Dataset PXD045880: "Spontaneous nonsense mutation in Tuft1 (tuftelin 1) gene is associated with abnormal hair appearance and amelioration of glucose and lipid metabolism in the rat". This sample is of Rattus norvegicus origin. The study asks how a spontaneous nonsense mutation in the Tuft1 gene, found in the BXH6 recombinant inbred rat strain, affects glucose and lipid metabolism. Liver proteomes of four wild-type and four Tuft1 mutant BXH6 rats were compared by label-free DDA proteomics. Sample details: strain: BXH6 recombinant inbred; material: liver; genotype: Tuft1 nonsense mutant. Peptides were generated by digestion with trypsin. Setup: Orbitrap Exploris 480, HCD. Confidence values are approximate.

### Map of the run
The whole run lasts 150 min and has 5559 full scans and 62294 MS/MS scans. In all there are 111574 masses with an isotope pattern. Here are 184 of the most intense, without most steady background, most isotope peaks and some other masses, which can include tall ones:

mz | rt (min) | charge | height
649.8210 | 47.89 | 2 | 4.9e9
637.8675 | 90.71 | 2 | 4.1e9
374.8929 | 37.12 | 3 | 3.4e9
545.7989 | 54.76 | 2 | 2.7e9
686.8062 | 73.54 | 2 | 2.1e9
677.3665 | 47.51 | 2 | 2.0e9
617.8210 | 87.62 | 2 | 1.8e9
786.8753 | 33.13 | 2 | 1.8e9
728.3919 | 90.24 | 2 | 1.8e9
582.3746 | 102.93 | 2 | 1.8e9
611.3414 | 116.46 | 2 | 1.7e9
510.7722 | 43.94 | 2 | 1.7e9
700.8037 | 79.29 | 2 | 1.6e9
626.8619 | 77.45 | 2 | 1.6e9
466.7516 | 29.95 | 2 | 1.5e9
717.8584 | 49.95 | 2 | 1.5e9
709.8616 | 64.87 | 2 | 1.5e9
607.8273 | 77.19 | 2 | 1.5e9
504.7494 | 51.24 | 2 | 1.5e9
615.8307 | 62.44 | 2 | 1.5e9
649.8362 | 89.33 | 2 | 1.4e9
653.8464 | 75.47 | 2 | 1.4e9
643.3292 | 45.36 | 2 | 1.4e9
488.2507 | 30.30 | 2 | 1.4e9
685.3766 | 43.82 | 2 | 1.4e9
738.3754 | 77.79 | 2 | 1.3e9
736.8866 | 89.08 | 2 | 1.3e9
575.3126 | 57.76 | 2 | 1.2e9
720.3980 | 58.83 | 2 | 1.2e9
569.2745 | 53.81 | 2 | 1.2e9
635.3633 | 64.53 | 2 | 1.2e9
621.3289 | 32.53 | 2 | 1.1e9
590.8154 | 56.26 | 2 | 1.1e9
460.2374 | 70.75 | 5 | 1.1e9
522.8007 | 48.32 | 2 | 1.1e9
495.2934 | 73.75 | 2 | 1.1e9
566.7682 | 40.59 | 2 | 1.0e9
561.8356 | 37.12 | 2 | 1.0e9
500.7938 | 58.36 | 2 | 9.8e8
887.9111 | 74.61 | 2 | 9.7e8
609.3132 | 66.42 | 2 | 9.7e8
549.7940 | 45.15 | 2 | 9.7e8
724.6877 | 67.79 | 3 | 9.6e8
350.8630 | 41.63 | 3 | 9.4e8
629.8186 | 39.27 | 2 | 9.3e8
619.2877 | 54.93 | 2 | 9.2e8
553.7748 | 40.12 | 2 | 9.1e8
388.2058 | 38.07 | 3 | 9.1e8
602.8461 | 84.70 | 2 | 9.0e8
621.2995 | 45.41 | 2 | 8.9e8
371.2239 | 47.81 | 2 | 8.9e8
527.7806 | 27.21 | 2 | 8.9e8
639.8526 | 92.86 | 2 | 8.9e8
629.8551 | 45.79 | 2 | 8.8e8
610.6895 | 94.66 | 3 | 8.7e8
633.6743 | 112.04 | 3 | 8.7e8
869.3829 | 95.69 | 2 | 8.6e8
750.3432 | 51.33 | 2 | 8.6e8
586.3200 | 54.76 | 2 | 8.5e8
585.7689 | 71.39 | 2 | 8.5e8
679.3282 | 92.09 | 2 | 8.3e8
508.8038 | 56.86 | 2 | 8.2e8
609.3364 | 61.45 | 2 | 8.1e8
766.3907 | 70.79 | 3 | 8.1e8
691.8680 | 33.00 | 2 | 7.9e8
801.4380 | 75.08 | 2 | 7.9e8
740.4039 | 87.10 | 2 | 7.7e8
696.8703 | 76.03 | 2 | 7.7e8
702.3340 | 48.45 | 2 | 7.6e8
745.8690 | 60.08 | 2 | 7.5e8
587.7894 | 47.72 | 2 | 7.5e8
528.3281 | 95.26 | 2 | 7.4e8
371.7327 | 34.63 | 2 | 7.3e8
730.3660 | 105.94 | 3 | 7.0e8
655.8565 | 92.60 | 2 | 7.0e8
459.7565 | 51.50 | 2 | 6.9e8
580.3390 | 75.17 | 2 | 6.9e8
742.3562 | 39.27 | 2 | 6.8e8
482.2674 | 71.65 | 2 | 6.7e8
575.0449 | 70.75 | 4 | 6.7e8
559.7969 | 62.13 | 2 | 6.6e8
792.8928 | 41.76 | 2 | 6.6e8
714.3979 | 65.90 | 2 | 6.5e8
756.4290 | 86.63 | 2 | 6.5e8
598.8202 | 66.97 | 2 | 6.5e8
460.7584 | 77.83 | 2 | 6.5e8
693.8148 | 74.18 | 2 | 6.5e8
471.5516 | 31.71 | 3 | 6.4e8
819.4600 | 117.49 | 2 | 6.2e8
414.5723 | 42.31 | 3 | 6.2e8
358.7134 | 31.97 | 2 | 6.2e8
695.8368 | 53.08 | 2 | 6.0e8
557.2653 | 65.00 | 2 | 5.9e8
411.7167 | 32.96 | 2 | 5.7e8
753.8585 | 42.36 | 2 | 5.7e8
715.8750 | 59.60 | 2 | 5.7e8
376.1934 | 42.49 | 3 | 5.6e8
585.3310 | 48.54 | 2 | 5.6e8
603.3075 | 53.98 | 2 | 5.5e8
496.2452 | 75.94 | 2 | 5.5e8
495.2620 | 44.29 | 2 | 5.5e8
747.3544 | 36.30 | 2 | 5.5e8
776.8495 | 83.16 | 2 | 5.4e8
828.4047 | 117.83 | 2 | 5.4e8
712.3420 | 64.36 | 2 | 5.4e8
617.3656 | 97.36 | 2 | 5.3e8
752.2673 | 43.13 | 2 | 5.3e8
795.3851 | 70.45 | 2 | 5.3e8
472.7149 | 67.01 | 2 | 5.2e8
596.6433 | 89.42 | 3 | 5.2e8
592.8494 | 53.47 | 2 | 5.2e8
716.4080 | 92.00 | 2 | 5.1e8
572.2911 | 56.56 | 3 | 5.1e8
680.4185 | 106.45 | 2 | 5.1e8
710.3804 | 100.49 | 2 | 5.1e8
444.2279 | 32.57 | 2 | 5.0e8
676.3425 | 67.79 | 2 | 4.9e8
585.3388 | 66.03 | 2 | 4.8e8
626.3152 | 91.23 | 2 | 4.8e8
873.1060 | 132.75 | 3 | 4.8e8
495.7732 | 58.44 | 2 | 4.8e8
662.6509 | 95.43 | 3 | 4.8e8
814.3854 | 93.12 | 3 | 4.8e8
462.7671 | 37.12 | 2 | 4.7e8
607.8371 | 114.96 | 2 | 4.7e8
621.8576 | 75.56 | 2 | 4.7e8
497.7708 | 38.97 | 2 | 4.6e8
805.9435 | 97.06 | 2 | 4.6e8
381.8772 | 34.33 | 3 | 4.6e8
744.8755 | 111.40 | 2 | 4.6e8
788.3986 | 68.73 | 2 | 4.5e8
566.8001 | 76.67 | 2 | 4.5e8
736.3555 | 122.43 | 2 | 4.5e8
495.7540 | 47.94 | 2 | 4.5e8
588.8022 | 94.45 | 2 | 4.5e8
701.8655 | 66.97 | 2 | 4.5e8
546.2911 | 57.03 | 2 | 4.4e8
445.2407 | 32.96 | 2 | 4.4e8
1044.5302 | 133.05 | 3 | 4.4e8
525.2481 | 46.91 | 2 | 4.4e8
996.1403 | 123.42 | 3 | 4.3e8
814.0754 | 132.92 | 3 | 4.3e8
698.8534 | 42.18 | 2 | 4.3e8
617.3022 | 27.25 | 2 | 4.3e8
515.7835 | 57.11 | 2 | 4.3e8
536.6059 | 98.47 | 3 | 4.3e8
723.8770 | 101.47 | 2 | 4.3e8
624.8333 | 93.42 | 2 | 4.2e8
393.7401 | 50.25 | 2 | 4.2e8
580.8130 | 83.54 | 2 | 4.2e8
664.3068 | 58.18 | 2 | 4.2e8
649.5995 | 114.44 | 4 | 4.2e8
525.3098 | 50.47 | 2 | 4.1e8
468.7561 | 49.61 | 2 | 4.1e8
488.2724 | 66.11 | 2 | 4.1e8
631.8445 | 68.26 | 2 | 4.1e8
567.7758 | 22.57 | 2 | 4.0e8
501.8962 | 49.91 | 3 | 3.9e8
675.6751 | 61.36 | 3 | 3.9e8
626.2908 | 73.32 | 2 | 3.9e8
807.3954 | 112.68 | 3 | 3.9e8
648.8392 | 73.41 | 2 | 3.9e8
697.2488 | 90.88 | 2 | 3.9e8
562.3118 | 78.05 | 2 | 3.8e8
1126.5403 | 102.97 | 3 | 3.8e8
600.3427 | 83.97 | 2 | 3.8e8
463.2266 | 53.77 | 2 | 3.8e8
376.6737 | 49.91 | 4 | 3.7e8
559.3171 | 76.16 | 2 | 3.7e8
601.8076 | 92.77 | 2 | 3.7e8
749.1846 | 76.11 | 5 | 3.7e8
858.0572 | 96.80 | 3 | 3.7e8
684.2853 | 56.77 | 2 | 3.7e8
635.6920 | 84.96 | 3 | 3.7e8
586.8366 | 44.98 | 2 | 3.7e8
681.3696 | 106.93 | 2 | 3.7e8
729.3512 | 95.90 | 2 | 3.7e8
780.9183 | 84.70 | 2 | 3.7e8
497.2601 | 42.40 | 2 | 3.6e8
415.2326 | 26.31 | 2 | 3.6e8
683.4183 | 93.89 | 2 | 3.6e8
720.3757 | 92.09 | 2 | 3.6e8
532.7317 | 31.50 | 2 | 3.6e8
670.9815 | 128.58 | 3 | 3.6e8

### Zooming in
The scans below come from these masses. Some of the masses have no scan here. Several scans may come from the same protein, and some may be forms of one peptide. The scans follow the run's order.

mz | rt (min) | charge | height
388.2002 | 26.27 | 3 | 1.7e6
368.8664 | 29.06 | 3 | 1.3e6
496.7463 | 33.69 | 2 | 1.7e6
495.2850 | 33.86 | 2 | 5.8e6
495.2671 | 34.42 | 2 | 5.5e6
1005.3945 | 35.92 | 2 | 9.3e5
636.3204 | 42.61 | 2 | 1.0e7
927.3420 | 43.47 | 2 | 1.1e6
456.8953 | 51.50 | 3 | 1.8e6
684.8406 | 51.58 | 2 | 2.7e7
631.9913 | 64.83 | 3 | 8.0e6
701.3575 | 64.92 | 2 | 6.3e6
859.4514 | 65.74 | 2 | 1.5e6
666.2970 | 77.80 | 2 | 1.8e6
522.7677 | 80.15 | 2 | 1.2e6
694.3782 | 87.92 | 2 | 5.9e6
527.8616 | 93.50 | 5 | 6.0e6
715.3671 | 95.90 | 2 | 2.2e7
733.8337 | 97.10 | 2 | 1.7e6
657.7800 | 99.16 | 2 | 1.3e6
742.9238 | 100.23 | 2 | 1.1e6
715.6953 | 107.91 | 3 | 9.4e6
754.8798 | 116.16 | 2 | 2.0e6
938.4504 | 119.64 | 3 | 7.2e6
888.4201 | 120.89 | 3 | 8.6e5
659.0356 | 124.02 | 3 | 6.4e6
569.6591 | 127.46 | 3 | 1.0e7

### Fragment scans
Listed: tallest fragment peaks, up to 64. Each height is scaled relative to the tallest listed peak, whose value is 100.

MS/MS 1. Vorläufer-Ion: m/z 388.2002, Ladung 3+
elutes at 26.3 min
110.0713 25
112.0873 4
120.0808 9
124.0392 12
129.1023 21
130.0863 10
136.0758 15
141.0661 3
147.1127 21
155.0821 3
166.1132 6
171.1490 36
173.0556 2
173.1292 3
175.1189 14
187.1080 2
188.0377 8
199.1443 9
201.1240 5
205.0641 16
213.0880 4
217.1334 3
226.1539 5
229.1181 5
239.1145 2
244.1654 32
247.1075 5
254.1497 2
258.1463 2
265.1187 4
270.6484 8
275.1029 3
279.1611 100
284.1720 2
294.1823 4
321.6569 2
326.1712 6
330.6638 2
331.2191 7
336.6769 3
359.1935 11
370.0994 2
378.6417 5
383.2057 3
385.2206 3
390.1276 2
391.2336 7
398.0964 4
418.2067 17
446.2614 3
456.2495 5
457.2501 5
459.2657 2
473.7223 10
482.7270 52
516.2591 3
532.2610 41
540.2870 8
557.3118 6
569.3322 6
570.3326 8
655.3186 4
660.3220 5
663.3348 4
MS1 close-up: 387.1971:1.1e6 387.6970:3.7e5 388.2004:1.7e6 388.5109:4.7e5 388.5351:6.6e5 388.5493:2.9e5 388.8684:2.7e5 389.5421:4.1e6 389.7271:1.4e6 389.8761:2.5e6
Leading candidate: VVEYDPERR 0.99
Marked peaks: 112.09 = imm. R-NH3; 136.08 = imm. Y; 166.11 = y2(2+); 171.15 = a2; 175.12 = y1; 199.14 = b2; 201.12 = internal VE-CO; 213.09 = internal DP; 229.12 = internal VE; 270.65 = y4-NH3(2+); 279.16 = y4(2+); 331.22 = y2; 336.68 = y5(2+); 383.21 = internal PER; 418.21 = y6(2+); 473.72 = y7-H2O(2+); 482.73 = y7(2+); 532.26 = y8(2+); 540.29 = y4-NH3; 557.31 = y4; 655.32 = y5-NH3

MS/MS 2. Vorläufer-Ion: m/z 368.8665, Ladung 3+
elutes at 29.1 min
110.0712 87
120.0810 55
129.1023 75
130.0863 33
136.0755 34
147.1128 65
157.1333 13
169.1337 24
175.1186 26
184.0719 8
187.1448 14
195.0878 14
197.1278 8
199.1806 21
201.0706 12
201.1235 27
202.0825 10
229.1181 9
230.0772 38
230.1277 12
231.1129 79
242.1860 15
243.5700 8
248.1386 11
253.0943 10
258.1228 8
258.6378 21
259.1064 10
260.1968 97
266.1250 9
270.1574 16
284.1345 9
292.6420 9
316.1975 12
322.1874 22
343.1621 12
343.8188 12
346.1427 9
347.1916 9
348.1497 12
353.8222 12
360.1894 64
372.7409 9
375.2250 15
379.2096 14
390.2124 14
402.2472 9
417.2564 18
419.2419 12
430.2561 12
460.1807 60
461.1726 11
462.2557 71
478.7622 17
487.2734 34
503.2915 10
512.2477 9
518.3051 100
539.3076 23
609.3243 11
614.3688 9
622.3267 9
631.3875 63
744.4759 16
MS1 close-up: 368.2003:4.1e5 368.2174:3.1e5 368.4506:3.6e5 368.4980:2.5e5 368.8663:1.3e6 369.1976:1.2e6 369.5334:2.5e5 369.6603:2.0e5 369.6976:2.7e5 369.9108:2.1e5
Leading candidate: MNDLLTNRK 0.99
Marked peaks: 129.10 = y1-H2O; 130.09 = y1-NH3; 147.11 = y1; 316.20 = y5(2+); 343.16 = internal NDL; 372.74 = y6(2+); 417.26 = y3; 430.26 = y7(2+); 478.76 = y8-NH3(2+); 487.27 = y8(2+); 518.31 = y4; 614.37 = y5-NH3; 631.39 = y5; 744.48 = y6

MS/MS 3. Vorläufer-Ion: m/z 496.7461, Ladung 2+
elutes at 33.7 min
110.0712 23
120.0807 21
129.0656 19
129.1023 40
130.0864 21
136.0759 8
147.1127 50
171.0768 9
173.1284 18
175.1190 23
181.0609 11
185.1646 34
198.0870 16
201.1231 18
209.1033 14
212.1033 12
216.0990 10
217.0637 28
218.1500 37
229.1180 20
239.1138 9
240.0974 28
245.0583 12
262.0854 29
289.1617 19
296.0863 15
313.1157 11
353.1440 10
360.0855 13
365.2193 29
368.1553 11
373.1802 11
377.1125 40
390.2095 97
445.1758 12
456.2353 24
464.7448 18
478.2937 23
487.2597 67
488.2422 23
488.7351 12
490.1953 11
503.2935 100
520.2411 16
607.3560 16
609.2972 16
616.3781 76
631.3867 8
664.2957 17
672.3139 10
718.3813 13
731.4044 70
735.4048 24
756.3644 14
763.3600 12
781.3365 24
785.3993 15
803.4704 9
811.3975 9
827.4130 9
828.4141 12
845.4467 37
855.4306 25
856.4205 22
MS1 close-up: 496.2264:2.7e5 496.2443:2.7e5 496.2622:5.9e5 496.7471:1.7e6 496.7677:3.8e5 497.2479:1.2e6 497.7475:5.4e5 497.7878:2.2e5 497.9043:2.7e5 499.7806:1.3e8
Leading candidate: M[Oxidation]NDLLTNR 0.99
Marked peaks: 175.12 = y1; 198.09 = b2-CH4SO; 245.06 = b2-NH3; 262.09 = b2; 289.16 = y2; 313.12 = b3-CH4SO; 360.09 = b3-NH3; 373.18 = y3-NH3; 377.11 = b3; 390.21 = y3; 464.74 = prec-CH4SO(2+); 490.20 = b4; 503.29 = y4; 616.38 = y5; 731.40 = y6; 828.41 = y7-NH3; 845.45 = y7

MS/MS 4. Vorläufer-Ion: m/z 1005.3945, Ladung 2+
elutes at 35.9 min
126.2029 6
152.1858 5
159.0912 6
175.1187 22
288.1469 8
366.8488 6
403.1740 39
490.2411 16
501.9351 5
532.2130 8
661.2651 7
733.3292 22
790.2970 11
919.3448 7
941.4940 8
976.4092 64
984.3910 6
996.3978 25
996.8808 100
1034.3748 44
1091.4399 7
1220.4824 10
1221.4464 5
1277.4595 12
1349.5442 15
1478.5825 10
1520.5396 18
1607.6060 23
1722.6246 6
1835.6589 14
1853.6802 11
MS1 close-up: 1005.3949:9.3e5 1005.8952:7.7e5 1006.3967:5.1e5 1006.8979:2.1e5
Leading candidate: RMDEEEEDNEGGEWER 0.99
Marked peaks: 159.09 = imm. W; 175.12 = y1; 288.15 = b2; 403.17 = b3; 490.24 = y3; 532.21 = b4; 661.27 = b5; 733.33 = y6; 790.30 = b6; 919.34 = b7; 976.41 = y8; 996.40 = prec-H2O(2+); 996.88 = prec-NH3(2+); 1034.37 = b8; 1091.44 = y9; 1220.48 = y10; 1277.46 = b10; 1349.54 = y11; 1478.58 = y12; 1520.54 = b13; 1607.61 = y13; 1722.62 = y14; 1835.66 = b15; 1853.68 = y15

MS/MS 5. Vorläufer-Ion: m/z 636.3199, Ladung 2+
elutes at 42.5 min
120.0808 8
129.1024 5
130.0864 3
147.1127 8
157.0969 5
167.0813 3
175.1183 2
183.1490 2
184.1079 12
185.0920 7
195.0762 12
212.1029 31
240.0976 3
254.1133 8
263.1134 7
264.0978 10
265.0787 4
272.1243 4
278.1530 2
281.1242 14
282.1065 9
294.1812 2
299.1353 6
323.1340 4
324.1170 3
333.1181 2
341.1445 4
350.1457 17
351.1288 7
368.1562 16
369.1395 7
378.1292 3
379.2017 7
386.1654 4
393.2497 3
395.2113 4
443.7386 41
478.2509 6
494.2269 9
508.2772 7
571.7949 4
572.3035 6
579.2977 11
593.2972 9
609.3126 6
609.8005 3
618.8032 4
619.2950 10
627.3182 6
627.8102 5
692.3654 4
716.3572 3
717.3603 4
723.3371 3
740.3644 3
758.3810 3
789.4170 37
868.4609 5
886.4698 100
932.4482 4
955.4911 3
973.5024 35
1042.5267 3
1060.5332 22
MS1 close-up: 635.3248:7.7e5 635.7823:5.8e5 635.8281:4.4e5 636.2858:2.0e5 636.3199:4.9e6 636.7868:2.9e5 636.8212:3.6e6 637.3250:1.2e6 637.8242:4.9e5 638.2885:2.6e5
Leading candidate: NPSSPPVVDTMK 0.99
Marked peaks: 129.10 = y1-H2O; 130.09 = y1-NH3; 147.11 = y1; 157.10 = internal PS-CO; 167.08 = internal PS-H2O; 184.11 = a2; 185.09 = internal PS; 195.08 = b2-NH3; 212.10 = b2; 254.11 = internal PSS-H2O; 272.12 = internal PSS; 278.15 = y2; 281.12 = b3-H2O; 282.11 = b3-NH3; 294.18 = internal PPV; 299.14 = b3; 368.16 = b4-H2O; 369.14 = b4-NH3; 379.20 = y3; 386.17 = b4; 393.25 = internal PPVV; 395.21 = y7(2+); 443.74 = y8(2+); 478.25 = y9-H2O(2+); 494.23 = y4; 508.28 = internal PPVVD; 579.30 = y11(2+); 593.30 = y5; 627.32 = prec-H2O(2+); 627.81 = prec-NH3(2+); 692.37 = y6; 789.42 = y7; 868.46 = y8-H2O; 886.47 = y8; 955.49 = y9-H2O; 973.50 = y9; 1042.53 = y10-H2O; 1060.53 = y10

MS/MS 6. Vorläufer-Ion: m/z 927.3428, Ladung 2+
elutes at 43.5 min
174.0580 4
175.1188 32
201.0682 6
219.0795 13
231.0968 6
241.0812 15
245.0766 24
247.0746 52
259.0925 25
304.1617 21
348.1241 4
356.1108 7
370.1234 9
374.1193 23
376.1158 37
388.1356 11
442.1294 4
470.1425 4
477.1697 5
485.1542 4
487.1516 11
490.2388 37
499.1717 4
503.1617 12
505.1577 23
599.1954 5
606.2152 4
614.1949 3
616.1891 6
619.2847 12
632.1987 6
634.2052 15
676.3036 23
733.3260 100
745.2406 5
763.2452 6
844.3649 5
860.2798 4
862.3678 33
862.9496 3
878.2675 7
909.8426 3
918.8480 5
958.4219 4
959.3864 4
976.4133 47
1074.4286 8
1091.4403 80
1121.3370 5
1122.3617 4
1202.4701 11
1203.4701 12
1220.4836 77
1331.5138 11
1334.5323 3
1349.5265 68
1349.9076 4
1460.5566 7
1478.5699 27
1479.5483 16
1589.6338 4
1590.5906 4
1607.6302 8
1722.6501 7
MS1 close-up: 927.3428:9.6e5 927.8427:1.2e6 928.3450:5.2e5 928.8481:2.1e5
Relative to scan 4, the neutral mass is about 156.10 Da lighter. The peaks in common include that scan's y3, y6, y8, y9, y10, y11, y12 and y14. Shifted by that mass: that scan's b3 to 247.07 (b2 here), b4 to 376.12 (b3 here), b5 to 505.16 (b4 here), b6 to 634.21 (b5 here), b7 to 763.25 (b6 here).
Leading candidate: MDEEEEDNEGGEWER 0.99
Marked peaks: 175.12 = y1; 219.08 = a2; 231.10 = internal EE-CO; 241.08 = internal EE-H2O; 245.08 = internal DE; 247.07 = b2; 259.09 = internal EE; 304.16 = y2; 348.12 = a3; 356.11 = internal DEE-H2O; 370.12 = internal EEE-H2O; 374.12 = internal DEE; 376.12 = b3; 388.14 = internal EEE; 487.15 = b4-H2O; 490.24 = y3; 503.16 = internal DEEE; 505.16 = b4; 616.19 = b5-H2O; 619.28 = y4; 634.21 = b5; 676.30 = y5; 733.33 = y6; 745.24 = b6-H2O; 763.25 = b6; 844.36 = y7-H2O; 862.37 = y7; 878.27 = b7; 959.39 = y8-NH3; 976.41 = y8; 1091.44 = y9; 1202.47 = y10-H2O; 1203.47 = y10-NH3; 1220.48 = y10; 1331.51 = y11-H2O; 1349.53 = y11; 1460.56 = y12-H2O; 1478.57 = y12; 1590.59 = y13-NH3; 1722.65 = y14

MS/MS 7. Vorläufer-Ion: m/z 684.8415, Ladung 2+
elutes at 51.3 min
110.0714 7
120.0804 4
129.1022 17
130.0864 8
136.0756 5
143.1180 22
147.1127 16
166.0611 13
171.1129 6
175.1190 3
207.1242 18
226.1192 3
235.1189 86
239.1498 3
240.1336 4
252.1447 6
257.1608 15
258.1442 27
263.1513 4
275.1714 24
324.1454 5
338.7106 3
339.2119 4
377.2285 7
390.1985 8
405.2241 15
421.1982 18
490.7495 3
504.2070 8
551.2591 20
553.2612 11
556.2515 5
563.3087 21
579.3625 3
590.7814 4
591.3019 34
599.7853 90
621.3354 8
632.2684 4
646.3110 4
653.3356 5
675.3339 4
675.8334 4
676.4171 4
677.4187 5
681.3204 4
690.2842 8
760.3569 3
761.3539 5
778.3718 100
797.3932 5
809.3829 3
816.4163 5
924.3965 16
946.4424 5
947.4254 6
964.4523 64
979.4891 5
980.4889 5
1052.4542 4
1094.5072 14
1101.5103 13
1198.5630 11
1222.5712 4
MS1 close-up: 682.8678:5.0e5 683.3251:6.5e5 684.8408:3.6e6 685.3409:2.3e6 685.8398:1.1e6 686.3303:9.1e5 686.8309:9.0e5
Leading candidate: GLPHWPQYDQK 0.99
Marked peaks: 110.07 = imm. H; 129.10 = y1-H2O; 130.09 = y1-NH3; 136.08 = imm. Y; 143.12 = a2; 147.11 = y1; 171.11 = b2; 207.12 = internal PH-CO; 226.12 = internal PQ; 235.12 = internal PH; 257.16 = y2-H2O; 258.14 = y2-NH3; 275.17 = y2; 324.15 = internal HW; 377.23 = a4; 390.20 = y3; 405.22 = b4; 421.20 = internal PHW; 504.21 = internal PQYD; 551.26 = y8(2+); 553.26 = y4; 563.31 = a5; 590.78 = y9-H2O(2+); 591.30 = b5; 599.79 = y9(2+); 632.27 = internal PQYDQ; 646.31 = internal PHWPQ; 675.83 = prec-H2O(2+); 681.32 = y5; 760.36 = y6-H2O; 761.35 = y6-NH3; 778.37 = y6; 816.42 = b7; 946.44 = y7-H2O; 947.43 = y7-NH3; 964.45 = y7; 1094.51 = b9; 1101.51 = y8; 1198.56 = y9; 1222.57 = b10

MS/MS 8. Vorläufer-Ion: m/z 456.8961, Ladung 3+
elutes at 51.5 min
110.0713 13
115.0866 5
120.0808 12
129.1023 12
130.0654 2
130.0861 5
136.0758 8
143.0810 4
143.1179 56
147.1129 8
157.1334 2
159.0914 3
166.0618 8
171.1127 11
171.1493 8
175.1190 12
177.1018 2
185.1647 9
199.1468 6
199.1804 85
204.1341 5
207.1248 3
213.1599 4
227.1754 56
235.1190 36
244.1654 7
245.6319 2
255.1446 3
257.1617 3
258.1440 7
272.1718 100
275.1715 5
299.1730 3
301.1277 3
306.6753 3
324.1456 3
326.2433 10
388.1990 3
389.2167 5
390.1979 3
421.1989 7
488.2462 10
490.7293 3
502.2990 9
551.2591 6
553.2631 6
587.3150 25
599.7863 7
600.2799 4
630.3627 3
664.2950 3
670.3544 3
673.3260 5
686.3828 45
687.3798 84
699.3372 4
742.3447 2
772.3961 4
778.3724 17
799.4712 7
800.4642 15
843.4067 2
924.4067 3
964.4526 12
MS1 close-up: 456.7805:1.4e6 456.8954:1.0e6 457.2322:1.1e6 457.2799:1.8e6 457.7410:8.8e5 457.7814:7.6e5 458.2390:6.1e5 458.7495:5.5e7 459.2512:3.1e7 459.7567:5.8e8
Same neutral mass as scan 7, at another charge and at about the same time. Recurring here: scan 7's y1, y2, y3, y4, y6, y7, y8(2+) and y9(2+).
Leading candidate: GLPHWPQYDQK 0.99
Marked peaks: 110.07 = imm. H; 129.10 = y1-H2O; 130.09 = y1-NH3; 136.08 = imm. Y; 143.12 = a2; 147.11 = y1; 159.09 = imm. W; 171.11 = b2; 257.16 = y2-H2O; 258.14 = y2-NH3; 275.17 = y2; 390.20 = y3; 421.20 = internal PHW; 551.26 = y8(2+); 553.26 = y4; 599.79 = y9(2+); 664.30 = y5-NH3; 778.37 = y6; 964.45 = y7

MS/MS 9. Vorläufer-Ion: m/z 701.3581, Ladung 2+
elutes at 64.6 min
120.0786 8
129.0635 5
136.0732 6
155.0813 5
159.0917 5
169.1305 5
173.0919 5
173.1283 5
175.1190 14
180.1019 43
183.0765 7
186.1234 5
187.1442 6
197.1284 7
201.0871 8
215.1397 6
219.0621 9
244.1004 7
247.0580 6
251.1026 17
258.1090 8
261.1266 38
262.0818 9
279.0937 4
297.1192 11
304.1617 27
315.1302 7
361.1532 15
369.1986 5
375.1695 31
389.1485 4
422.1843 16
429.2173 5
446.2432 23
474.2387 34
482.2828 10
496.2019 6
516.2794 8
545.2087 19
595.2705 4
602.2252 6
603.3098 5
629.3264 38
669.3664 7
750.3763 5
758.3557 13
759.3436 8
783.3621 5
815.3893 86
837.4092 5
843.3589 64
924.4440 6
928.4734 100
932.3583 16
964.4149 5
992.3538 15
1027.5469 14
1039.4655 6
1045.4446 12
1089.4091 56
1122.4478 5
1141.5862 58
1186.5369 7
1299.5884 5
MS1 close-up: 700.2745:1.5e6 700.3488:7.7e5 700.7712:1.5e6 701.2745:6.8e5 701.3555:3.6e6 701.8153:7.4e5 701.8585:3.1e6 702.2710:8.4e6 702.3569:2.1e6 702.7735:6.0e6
Leading candidate: IM[Oxidation]NVIGEPIDER 0.99
Marked peaks: 175.12 = y1; 197.13 = b2-CH4SO; 261.13 = b2; 304.16 = y2; 361.15 = internal M[Oxidation]NV; 375.17 = b3; 446.24 = a4; 474.24 = b4; 629.33 = y5; 815.39 = y7; 928.47 = y8; 1027.55 = y9; 1141.59 = y10
Likely interfering peptide: GAEVLC[Methylthio]YSEAASR [z=2] - 258.11 = b3; 783.36 = y7; 932.36 = y8; 1045.44 = y9

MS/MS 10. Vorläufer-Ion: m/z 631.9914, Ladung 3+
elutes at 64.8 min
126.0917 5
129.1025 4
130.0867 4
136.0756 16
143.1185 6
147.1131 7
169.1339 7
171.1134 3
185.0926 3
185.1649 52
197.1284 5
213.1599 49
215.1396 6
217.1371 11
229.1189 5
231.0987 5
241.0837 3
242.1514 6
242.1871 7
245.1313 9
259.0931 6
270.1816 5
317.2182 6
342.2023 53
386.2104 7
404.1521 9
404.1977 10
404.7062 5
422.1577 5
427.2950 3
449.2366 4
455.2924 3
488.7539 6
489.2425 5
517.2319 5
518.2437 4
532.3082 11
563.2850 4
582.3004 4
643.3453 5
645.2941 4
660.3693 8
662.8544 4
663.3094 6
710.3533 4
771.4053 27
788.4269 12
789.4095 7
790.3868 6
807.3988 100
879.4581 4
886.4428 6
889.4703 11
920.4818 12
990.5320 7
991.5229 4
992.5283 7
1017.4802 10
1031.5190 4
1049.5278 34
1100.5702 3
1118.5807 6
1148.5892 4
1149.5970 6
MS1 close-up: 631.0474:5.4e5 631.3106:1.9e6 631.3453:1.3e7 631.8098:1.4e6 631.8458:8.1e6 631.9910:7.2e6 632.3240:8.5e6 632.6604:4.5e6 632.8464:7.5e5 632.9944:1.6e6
Leading candidate: EEYLQIGATTQQSQGLK 0.99
Marked peaks: 129.10 = y1-H2O; 130.09 = y1-NH3; 136.08 = imm. Y; 147.11 = y1; 231.10 = a2; 241.08 = b2-H2O; 242.15 = internal IGA; 242.19 = y2-H2O; 259.09 = b2; 317.22 = y3; 386.21 = y7-NH3(2+); 404.15 = b3-H2O; 422.16 = b3; 517.23 = b4-H2O; 532.31 = y5; 643.35 = y6-NH3; 645.29 = b5-H2O; 660.37 = y6; 663.31 = b5; 771.41 = y7-NH3; 788.43 = y7; 886.44 = b8-H2O; 889.47 = y8; 990.53 = y9; 1100.57 = y11-H2O; 1118.58 = y11
Likely interfering peptide: IVEIPFNSTNK [z=2] - 213.16 = b2; 342.20 = b3; 449.24 = y4; 807.40 = y7; 920.48 = y8; 1049.53 = y9; 1148.59 = y10

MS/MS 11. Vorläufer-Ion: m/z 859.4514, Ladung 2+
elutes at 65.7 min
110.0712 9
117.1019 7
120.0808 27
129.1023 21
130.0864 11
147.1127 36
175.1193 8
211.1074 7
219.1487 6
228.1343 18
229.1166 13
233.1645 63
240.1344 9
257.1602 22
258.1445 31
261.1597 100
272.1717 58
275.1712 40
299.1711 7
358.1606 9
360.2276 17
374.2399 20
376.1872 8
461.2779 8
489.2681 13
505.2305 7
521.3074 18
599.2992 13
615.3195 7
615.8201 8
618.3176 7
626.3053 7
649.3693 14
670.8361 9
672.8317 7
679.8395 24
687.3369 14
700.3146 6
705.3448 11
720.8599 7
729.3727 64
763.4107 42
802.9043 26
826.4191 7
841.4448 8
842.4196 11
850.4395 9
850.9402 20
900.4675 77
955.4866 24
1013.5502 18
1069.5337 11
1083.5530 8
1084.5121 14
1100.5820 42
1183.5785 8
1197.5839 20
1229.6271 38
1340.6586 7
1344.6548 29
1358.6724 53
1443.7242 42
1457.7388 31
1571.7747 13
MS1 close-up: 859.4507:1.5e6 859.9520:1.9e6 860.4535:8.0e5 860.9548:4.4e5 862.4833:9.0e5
Leading candidate: LFVEESIHNQFVQK 0.99
Marked peaks: 110.07 = imm. H; 120.08 = imm. F; 129.10 = y1-H2O; 130.09 = y1-NH3; 147.11 = y1; 211.11 = internal VE-H2O; 228.13 = internal VQ; 229.12 = internal VE; 233.16 = a2; 257.16 = y2-H2O; 258.14 = y2-NH3; 261.16 = b2; 275.17 = y2; 358.16 = internal VEE; 360.23 = b3; 374.24 = y3; 376.19 = internal FVE; 461.28 = a4; 489.27 = b4; 505.23 = internal FVEE; 521.31 = y4; 599.30 = b10(2+); 615.32 = y10(2+); 615.82 = y10(2+) 13C; 618.32 = b5; 649.37 = y5; 670.84 = y11-H2O(2+); 672.83 = b11(2+); 679.84 = y11(2+); 687.34 = b6-H2O; 705.34 = b6; 720.86 = y12-NH3(2+); 729.37 = y12(2+); 763.41 = y6; 802.90 = y13(2+); 850.44 = prec-H2O(2+); 850.94 = prec-NH3(2+); 900.47 = y7; 955.49 = b8; 1013.55 = y8; 1069.53 = b9; 1083.55 = y9-NH3; 1100.58 = y9; 1197.58 = b10; 1229.63 = y10; 1340.66 = y11-H2O; 1344.65 = b11; 1358.67 = y11; 1443.72 = b12; 1457.74 = y12; 1571.77 = b13

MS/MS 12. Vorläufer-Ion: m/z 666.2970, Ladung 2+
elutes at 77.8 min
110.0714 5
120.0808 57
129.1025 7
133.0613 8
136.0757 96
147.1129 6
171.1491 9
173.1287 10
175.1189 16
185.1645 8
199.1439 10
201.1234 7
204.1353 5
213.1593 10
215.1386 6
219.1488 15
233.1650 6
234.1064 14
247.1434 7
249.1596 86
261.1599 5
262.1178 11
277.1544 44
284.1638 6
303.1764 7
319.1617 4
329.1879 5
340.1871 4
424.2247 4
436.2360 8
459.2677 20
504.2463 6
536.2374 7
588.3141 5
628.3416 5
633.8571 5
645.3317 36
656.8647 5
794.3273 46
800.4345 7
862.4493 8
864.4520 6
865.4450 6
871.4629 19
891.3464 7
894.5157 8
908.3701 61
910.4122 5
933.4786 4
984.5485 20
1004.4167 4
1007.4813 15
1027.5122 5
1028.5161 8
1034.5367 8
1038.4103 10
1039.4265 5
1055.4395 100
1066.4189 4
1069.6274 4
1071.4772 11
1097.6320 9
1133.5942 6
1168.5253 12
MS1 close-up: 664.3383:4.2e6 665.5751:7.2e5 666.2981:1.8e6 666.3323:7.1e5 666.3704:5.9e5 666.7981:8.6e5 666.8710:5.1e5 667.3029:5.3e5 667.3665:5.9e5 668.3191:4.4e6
Leading candidate: YLFNC[Methylthio]GEGVQR 0.99
Marked peaks: 120.08 = imm. F; 136.08 = imm. Y; 175.12 = y1; 233.17 = internal LF-CO; 249.16 = a2; 261.16 = internal LF; 262.12 = internal FN; 277.15 = b2; 303.18 = y2; 424.22 = b3; 459.27 = y4; 588.31 = y5; 645.33 = y6; 794.33 = y7; 891.35 = y8-NH3; 908.37 = y8; 1038.41 = y9-NH3; 1055.44 = y9; 1168.53 = y10

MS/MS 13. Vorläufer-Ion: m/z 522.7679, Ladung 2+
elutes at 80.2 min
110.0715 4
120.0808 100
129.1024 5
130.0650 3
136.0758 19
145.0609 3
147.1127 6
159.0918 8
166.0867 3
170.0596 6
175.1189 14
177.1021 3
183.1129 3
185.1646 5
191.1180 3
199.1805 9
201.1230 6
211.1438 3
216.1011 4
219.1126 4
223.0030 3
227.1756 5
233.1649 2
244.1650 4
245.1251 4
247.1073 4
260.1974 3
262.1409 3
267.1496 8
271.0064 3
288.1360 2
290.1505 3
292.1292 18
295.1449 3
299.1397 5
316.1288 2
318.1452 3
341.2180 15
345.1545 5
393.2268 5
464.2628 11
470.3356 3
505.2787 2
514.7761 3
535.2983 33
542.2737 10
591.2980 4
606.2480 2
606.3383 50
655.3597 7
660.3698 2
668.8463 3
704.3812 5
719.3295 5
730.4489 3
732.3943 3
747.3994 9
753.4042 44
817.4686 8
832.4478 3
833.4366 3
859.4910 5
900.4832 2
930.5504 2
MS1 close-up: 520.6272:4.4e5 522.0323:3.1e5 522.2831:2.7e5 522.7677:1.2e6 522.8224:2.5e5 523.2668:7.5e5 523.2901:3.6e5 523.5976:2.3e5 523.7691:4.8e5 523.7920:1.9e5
Leading candidate: SGFFAAAFAR 0.99
Marked peaks: 120.08 = imm. F; 145.06 = b2; 175.12 = y1; 191.12 = internal FA-CO; 219.11 = internal FA; 267.15 = internal FF-CO; 290.15 = internal FAA; 292.13 = b3; 295.14 = internal FF; 393.23 = y3; 464.26 = y4; 535.30 = y5; 606.34 = y6; 753.40 = y7; 900.48 = y8

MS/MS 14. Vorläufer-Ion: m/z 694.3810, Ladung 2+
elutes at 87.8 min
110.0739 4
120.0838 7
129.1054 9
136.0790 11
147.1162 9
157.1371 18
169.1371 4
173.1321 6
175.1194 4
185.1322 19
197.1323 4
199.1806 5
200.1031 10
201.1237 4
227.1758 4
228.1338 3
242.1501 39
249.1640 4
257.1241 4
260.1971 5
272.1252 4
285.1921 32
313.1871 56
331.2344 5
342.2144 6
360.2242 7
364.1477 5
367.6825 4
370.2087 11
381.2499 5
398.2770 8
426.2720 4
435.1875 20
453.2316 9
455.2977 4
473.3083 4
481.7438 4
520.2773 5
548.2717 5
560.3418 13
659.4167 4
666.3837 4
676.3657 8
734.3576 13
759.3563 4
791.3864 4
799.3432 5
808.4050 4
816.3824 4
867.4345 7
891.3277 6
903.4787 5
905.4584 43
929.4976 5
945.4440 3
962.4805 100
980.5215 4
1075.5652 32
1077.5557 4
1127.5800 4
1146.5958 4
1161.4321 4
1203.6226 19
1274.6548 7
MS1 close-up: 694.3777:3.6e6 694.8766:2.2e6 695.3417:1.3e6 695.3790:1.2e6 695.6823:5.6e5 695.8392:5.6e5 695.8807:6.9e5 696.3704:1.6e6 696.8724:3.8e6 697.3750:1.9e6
Leading candidate: IAGAIGPC[Methylthio]VSLNVK 0.99
Marked peaks: 200.10 = internal AGA; 201.12 = internal SL; 228.13 = internal LN; 242.15 = b3; 285.19 = a4; 313.19 = b4; 342.21 = y3-H2O; 360.22 = y3; 398.28 = a5; 426.27 = b5; 453.23 = y8(2+); 455.30 = y4-H2O; 473.31 = y4; 481.74 = y9(2+); 560.34 = y5; 791.39 = y7-NH3; 808.41 = y7; 905.46 = y8; 962.48 = y9; 1075.57 = y10; 1146.60 = y11; 1203.62 = y12; 1274.65 = y13

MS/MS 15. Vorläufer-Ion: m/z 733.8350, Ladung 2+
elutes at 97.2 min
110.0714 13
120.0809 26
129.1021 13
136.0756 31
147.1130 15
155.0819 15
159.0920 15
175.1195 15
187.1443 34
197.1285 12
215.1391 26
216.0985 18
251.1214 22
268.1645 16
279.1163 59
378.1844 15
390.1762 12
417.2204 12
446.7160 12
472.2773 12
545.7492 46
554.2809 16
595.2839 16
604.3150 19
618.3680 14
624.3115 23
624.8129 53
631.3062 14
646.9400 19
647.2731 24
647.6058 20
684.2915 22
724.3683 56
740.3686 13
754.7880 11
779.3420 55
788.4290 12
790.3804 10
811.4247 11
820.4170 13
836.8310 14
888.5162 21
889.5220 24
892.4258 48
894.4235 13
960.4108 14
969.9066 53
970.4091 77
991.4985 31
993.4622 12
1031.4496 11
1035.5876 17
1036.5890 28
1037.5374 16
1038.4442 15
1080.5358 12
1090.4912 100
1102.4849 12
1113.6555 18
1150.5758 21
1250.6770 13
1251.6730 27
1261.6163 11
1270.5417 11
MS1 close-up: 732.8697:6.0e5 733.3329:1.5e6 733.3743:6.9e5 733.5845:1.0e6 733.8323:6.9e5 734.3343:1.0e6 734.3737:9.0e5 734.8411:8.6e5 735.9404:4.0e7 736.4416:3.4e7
Leading candidate: VPTMC[Methylthio]VDWSNIR 0.90
Marked peaks: 159.09 = imm. W; 175.12 = y1; 197.13 = b2; 684.29 = y11(2+); 790.38 = y6; 1038.44 = y8; 1270.54 = y10

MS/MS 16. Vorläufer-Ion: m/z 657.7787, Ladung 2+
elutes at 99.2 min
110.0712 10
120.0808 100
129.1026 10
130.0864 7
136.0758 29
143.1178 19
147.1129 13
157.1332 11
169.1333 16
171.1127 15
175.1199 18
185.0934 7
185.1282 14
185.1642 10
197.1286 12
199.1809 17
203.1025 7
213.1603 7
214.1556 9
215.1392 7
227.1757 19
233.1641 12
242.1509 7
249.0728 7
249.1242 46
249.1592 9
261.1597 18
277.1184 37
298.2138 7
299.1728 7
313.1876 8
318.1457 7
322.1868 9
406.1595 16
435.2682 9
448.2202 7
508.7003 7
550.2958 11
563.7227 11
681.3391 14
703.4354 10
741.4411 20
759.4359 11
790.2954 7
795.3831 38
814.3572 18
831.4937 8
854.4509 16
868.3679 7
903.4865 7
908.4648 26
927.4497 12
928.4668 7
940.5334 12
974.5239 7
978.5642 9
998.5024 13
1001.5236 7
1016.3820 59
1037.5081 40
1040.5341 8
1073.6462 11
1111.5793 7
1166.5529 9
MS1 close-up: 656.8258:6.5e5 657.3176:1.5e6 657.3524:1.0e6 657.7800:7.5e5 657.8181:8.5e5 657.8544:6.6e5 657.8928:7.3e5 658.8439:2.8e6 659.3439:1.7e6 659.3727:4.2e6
Leading candidate: GLQPEC[Methylthio]C[Methylthio]AVFR 0.99
Marked peaks: 120.08 = imm. F; 143.12 = a2; 171.11 = b2; 175.12 = y1; 299.17 = b3; 322.19 = y2; 508.70 = y8(2+); 563.72 = y9-H2O(2+); 790.30 = y6; 1016.38 = y8

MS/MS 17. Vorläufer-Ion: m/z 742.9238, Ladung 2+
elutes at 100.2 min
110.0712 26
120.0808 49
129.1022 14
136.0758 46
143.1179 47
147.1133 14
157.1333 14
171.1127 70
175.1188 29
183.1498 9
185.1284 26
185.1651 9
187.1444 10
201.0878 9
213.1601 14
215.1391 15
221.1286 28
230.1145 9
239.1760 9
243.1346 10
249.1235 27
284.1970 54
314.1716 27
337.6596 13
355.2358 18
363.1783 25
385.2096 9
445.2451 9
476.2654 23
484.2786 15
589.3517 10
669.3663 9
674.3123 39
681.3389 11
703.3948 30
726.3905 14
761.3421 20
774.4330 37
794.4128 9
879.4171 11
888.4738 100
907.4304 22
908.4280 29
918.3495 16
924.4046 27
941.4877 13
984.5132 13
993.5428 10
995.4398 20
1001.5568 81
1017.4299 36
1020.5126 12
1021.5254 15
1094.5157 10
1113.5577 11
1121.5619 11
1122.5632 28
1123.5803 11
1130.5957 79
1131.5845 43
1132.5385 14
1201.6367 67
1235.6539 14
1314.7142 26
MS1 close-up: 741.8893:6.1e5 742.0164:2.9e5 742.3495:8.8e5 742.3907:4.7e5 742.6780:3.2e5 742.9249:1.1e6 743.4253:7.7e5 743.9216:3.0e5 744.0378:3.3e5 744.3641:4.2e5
Leading candidate: AVLAELNANLLGMR 0.90
Marked peaks: 143.12 = a2; 157.13 = internal LA-CO; 171.11 = b2; 175.12 = y1; 185.13 = internal LA; 185.17 = internal VL-CO; 201.09 = internal AE; 213.16 = internal VL; 215.14 = internal EL-CO; 243.13 = internal EL; 284.20 = b3; 314.17 = internal LAE; 355.24 = b4; 363.18 = y3; 476.27 = y4; 484.28 = b5; 589.35 = y5; 703.39 = y6; 774.43 = y7; 888.47 = y8; 984.51 = y9-NH3; 1001.56 = y9; 1113.56 = y10-NH3; 1130.60 = y10; 1201.64 = y11; 1314.71 = y12

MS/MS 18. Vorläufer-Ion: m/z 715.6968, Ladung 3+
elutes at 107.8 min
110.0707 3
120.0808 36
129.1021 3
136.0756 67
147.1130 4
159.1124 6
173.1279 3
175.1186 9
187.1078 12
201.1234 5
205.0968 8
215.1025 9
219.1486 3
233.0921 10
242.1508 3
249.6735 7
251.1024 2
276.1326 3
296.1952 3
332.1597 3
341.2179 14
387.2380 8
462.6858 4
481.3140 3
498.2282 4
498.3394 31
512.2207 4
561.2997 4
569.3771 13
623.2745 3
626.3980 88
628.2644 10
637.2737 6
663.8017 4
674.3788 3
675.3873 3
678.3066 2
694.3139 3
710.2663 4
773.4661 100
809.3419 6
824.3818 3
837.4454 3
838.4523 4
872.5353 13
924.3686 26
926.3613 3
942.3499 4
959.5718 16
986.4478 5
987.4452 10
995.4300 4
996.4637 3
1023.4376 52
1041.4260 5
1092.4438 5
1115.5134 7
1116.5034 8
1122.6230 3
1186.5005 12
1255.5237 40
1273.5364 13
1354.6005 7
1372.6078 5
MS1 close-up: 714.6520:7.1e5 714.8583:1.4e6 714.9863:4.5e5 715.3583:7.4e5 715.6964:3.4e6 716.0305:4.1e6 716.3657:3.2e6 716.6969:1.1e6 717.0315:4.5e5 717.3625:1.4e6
Leading candidate: DVVGDHADDVYSVFGAPILR 0.99
Marked peaks: 110.07 = imm. H; 120.08 = imm. F; 136.08 = imm. Y; 175.12 = y1; 187.11 = a2; 205.10 = internal FG; 215.10 = b2; 233.09 = internal YS-H2O; 249.67 = y4(2+); 251.10 = internal YS; 276.13 = internal FGA; 387.24 = y7(2+); 462.69 = b9(2+); 481.31 = y4-NH3; 498.34 = y4; 512.22 = b10(2+); 569.38 = y5; 623.27 = b6; 626.40 = y6; 628.26 = b12-H2O(2+); 637.27 = b12(2+); 694.31 = b7; 773.47 = y7; 809.34 = b8; 872.54 = y8; 924.37 = b9; 959.57 = y9; 1023.44 = b10; 1122.62 = y10; 1186.50 = b11; 1255.52 = b12-H2O; 1273.54 = b12; 1354.60 = b13-H2O; 1372.61 = b13
Likely interfering peptide: LSIQC[Methylthio]YLSALDR [z=2] - 201.12 = b2; 561.30 = y5; 674.38 = y6; 837.45 = y7; 986.45 = y8

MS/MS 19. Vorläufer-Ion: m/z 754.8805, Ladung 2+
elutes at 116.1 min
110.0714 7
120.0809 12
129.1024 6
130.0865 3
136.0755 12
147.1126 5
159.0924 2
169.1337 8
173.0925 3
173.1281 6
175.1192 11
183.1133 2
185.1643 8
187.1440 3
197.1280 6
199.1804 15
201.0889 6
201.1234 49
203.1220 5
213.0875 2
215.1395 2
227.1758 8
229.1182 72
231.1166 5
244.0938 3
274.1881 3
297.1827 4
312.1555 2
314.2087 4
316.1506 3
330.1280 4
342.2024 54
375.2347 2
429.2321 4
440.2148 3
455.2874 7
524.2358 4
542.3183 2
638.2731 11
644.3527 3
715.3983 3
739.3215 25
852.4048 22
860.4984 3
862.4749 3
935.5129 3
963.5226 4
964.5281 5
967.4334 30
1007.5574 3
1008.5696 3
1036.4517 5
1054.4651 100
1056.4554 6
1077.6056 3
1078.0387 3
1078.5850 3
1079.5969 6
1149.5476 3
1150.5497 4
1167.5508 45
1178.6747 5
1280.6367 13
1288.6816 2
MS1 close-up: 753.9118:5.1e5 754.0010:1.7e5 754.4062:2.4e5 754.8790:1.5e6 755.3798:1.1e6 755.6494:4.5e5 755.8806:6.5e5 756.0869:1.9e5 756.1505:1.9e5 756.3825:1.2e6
Leading candidate: DILLSDLTNC[Methylthio]TVR 0.99
Marked peaks: 175.12 = y1; 187.14 = internal LT-CO; 197.13 = internal LT-H2O; 199.18 = internal IL-CO; 201.12 = a2; 215.14 = internal LT; 227.18 = internal IL; 229.12 = b2; 274.19 = y2; 314.21 = a3; 316.15 = internal LSD; 342.20 = b3; 375.23 = y3; 429.23 = internal LLSD; 455.29 = b4; 524.24 = y4; 542.32 = b5; 638.27 = y5; 739.32 = y6; 852.40 = y7; 967.43 = y8; 1036.45 = y9-H2O; 1054.47 = y9; 1149.55 = y10-H2O; 1150.55 = y10-H2O 13C; 1167.55 = y10; 1280.64 = y11

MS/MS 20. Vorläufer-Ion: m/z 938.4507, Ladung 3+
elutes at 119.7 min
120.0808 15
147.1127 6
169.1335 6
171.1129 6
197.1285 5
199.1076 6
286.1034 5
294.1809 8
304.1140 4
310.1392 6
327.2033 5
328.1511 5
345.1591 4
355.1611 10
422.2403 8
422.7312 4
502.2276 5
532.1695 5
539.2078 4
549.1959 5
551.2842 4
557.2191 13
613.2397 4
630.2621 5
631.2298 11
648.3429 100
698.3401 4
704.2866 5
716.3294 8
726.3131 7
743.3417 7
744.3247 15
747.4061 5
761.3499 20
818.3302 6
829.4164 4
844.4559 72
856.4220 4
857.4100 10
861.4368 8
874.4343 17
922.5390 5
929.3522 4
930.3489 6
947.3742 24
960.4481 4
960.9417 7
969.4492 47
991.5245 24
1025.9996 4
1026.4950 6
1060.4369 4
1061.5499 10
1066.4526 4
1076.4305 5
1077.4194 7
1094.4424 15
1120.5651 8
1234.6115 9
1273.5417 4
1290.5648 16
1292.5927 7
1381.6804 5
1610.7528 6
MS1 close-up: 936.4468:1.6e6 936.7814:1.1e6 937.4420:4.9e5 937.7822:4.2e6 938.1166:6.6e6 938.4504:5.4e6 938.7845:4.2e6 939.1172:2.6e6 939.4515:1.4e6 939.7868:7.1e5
Leading candidate: TYNTINPTDGSVIC[Methylthio]QVSLAQVSDVDK 0.60 / other 0.40
Marked peaks: 147.11 = y1; 861.44 = y8; 1061.55 = y10

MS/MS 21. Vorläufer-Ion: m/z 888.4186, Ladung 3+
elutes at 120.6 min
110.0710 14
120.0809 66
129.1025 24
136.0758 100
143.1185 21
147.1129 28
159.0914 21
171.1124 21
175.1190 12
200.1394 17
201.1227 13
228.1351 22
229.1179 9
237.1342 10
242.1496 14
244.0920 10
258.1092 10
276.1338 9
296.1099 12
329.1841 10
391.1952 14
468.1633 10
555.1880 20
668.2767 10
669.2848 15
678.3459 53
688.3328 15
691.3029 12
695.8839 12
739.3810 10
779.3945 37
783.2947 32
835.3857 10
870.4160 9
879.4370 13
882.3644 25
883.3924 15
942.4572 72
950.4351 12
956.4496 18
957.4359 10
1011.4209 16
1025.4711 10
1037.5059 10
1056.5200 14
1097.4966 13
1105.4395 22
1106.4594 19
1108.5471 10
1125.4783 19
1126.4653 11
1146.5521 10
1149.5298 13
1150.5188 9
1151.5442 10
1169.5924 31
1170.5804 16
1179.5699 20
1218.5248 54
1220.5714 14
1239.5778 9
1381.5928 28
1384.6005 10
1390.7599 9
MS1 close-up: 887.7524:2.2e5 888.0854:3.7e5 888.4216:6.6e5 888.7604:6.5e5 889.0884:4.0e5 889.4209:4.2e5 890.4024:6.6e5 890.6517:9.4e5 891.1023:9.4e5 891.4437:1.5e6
Leading candidate: VHLQFSEDC[Methylthio]LYLNIYTPADFTK 0.90
Marked peaks: 110.07 = imm. H; 120.08 = imm. F; 129.10 = y1-H2O; 136.08 = imm. Y; 147.11 = y1; 200.14 = internal LN-CO; 228.14 = internal LN; 237.13 = b2; 242.15 = internal LQ; 276.13 = internal QF; 391.20 = internal YLN; 678.35 = y6; 691.30 = b11(2+); 779.39 = y7; 942.46 = y8; 956.45 = b8; 1105.44 = b9; 1169.59 = y10; 1218.52 = b10; 1381.59 = b11

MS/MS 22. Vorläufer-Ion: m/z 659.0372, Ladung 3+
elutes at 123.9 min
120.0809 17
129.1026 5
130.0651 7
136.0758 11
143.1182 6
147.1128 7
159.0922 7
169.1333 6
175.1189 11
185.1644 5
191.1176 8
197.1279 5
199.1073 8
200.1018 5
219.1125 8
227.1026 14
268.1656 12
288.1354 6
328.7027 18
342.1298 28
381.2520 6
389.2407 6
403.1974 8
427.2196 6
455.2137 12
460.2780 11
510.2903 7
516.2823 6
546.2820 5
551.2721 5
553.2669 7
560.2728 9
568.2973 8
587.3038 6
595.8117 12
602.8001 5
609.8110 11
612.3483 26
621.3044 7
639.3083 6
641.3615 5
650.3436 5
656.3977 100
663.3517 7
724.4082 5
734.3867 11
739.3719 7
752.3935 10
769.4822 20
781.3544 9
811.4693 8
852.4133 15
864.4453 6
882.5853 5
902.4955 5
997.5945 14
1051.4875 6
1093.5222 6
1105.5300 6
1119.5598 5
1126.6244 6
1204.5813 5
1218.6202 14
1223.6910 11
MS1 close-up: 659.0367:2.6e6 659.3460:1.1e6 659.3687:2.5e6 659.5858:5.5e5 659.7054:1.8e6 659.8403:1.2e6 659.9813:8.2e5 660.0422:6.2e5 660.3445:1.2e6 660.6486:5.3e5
Leading candidate: FASIYGIPEDIIPVAIEK 0.45 / FASLYGIPEDIIPVAIEK 0.45
Marked peaks (best match): 120.08 = imm. F; 129.10 = y1-H2O; 136.08 = imm. Y; 147.11 = y1; 169.13 = internal PV-CO; 191.12 = a2; 197.13 = internal PV; 199.11 = internal PE-CO; 219.11 = b2; 227.10 = internal PE; 268.17 = internal GIP; 288.14 = b3-H2O; 328.70 = y6(2+); 342.13 = internal PED; 381.25 = internal IPVA; 389.24 = y3; 455.21 = internal IPED; 460.28 = y4; 510.29 = internal PVAIE; 568.30 = internal PEDII; 612.35 = y11(2+); 621.30 = b6-H2O; 639.31 = b6; 656.40 = y6; 724.41 = a7; 734.39 = b7-H2O; 752.39 = b7; 769.48 = y7; 997.59 = y9; 1093.52 = b10; 1126.62 = y10; 1223.69 = y11

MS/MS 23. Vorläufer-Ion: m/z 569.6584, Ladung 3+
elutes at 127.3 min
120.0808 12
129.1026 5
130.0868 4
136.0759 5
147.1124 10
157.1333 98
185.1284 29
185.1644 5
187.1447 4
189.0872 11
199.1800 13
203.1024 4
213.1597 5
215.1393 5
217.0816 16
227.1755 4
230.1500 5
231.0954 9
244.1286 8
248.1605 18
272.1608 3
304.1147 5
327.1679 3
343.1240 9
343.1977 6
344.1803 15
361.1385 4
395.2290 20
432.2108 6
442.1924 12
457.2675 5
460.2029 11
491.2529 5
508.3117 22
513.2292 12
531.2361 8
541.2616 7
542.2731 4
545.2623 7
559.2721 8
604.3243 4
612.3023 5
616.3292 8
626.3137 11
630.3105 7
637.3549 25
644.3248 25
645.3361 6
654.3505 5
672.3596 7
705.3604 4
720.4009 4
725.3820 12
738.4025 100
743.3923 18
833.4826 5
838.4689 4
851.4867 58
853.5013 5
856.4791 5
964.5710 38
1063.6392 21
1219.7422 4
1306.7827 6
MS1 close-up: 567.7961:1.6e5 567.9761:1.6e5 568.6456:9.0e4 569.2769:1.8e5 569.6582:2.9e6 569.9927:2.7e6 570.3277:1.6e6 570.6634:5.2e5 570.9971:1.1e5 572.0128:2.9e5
Leading candidate: AISESGVVLITELFTK 0.99
Marked peaks: 120.08 = imm. F; 129.10 = y1-H2O; 130.09 = y1-NH3; 147.11 = y1; 157.13 = a2; 185.13 = b2; 185.16 = internal VL-CO; 187.14 = internal IT-CO; 189.09 = internal SE-CO; 199.18 = internal LI-CO; 203.10 = internal TE-CO; 213.16 = internal VL; 215.14 = internal IT; 217.08 = internal SE; 227.18 = internal LI; 230.15 = y2-H2O; 231.10 = internal TE; 244.13 = internal SGV; 248.16 = y2; 272.16 = b3; 304.11 = internal SES; 343.20 = internal SGVV; 344.18 = internal ITE; 395.23 = y3; 457.27 = internal LITE; 491.25 = internal TELF; 508.31 = y4; 616.33 = a7; 626.31 = b7-H2O; 637.35 = y5; 644.32 = b7; 725.38 = b8-H2O; 738.40 = y6; 743.39 = b8; 833.48 = y7-H2O; 838.47 = b9-H2O; 851.49 = y7; 856.48 = b9; 964.57 = y8; 1063.64 = y9

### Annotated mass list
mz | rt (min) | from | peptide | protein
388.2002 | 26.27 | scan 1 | VVEYDPERR | Dkc1
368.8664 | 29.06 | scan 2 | MNDLLTNRK | Liver carboxylesterase B-1 (Q63010) (or a close relative)
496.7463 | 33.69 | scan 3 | M[Oxidation]NDLLTNR | Liver carboxylesterase B-1 (Q63010) (or a close relative)
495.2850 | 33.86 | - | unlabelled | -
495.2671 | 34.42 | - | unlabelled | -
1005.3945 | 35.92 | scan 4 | RMDEEEEDNEGGEWER | Eif3c
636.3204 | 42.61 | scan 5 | NPSSPPVVDTMK | Liver carboxylesterase B-1 (Q63010)
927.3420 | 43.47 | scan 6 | MDEEEEDNEGGEWER | Eif3c
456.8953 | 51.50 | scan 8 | GLPHWPQYDQK | Liver carboxylesterase B-1 (Q63010) (or a close relative)
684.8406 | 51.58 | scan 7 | GLPHWPQYDQK | Liver carboxylesterase B-1 (Q63010) (or a close relative)
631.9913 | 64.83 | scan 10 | EEYLQIGATTQQSQGLK | a variant or close relative of Liver carboxylesterase B-1 (Q63010)
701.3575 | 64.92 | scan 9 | IM[Oxidation]NVIGEPIDER | Atp5f1b
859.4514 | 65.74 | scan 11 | LFVEESIHNQFVQK | Aldh1l1
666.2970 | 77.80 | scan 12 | YLFNC[Methylthio]GEGVQR | Elac2
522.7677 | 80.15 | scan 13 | SGFFAAAFAR | Tbcc
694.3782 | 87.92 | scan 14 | IAGAIGPC[Methylthio]VSLNVK | Sec23b
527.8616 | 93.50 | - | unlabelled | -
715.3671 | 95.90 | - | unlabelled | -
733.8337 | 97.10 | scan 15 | VPTMC[Methylthio]VDWSNIR | Raf1
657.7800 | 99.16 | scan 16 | GLQPEC[Methylthio]C[Methylthio]AVFR | Raf1
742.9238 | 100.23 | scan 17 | AVLAELNANLLGMR | Nemf
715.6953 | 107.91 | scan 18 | DVVGDHADDVYSVFGAPILR | Liver carboxylesterase B-1 (Q63010)
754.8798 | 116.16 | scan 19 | DILLSDLTNC[Methylthio]TVR | Tbcc
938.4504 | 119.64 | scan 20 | TYNTINPTDGSVIC[Methylthio]QVSLAQVSDVDK (uncertain) | Aldh1l1, if the peptide is right
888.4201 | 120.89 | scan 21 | VHLQFSEDC[Methylthio]LYLNIYTPADFTK | Liver carboxylesterase B-1 (Q63010)
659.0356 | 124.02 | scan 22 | FASIYGIPEDIIPVAIEK (I or L uncertain) | Liver carboxylesterase B-1 (Q63010) (or a close relative)
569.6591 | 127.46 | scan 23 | AISESGVVLITELFTK | Liver carboxylesterase B-1 (Q63010)

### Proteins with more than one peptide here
- Scans 2, 3, 5, 7, 8, 10, 18, 21, 22 and 23: 9 peptides of Liver carboxylesterase B-1 (Q63010) or of its close relatives.
- Scans 4 and 6: 2 peptides of Eukaryotic translation initiation factor 3 subunit C (Eif3c, B5DFC8). These scans cover residues 286-301 of its 911 residues.
- Scans 13 and 19: 2 peptides of Tubulin-specific chaperone C (Tbcc, M0R7S2). These scans cover residues 56-65 and 199-211 of its 340 residues.
- Scans 15 and 16: 2 peptides of RAF proto-oncogene serine/threonine-protein kinase (Raf1, P11345). These scans cover residues 90-100 and 180-191 of its 648 residues.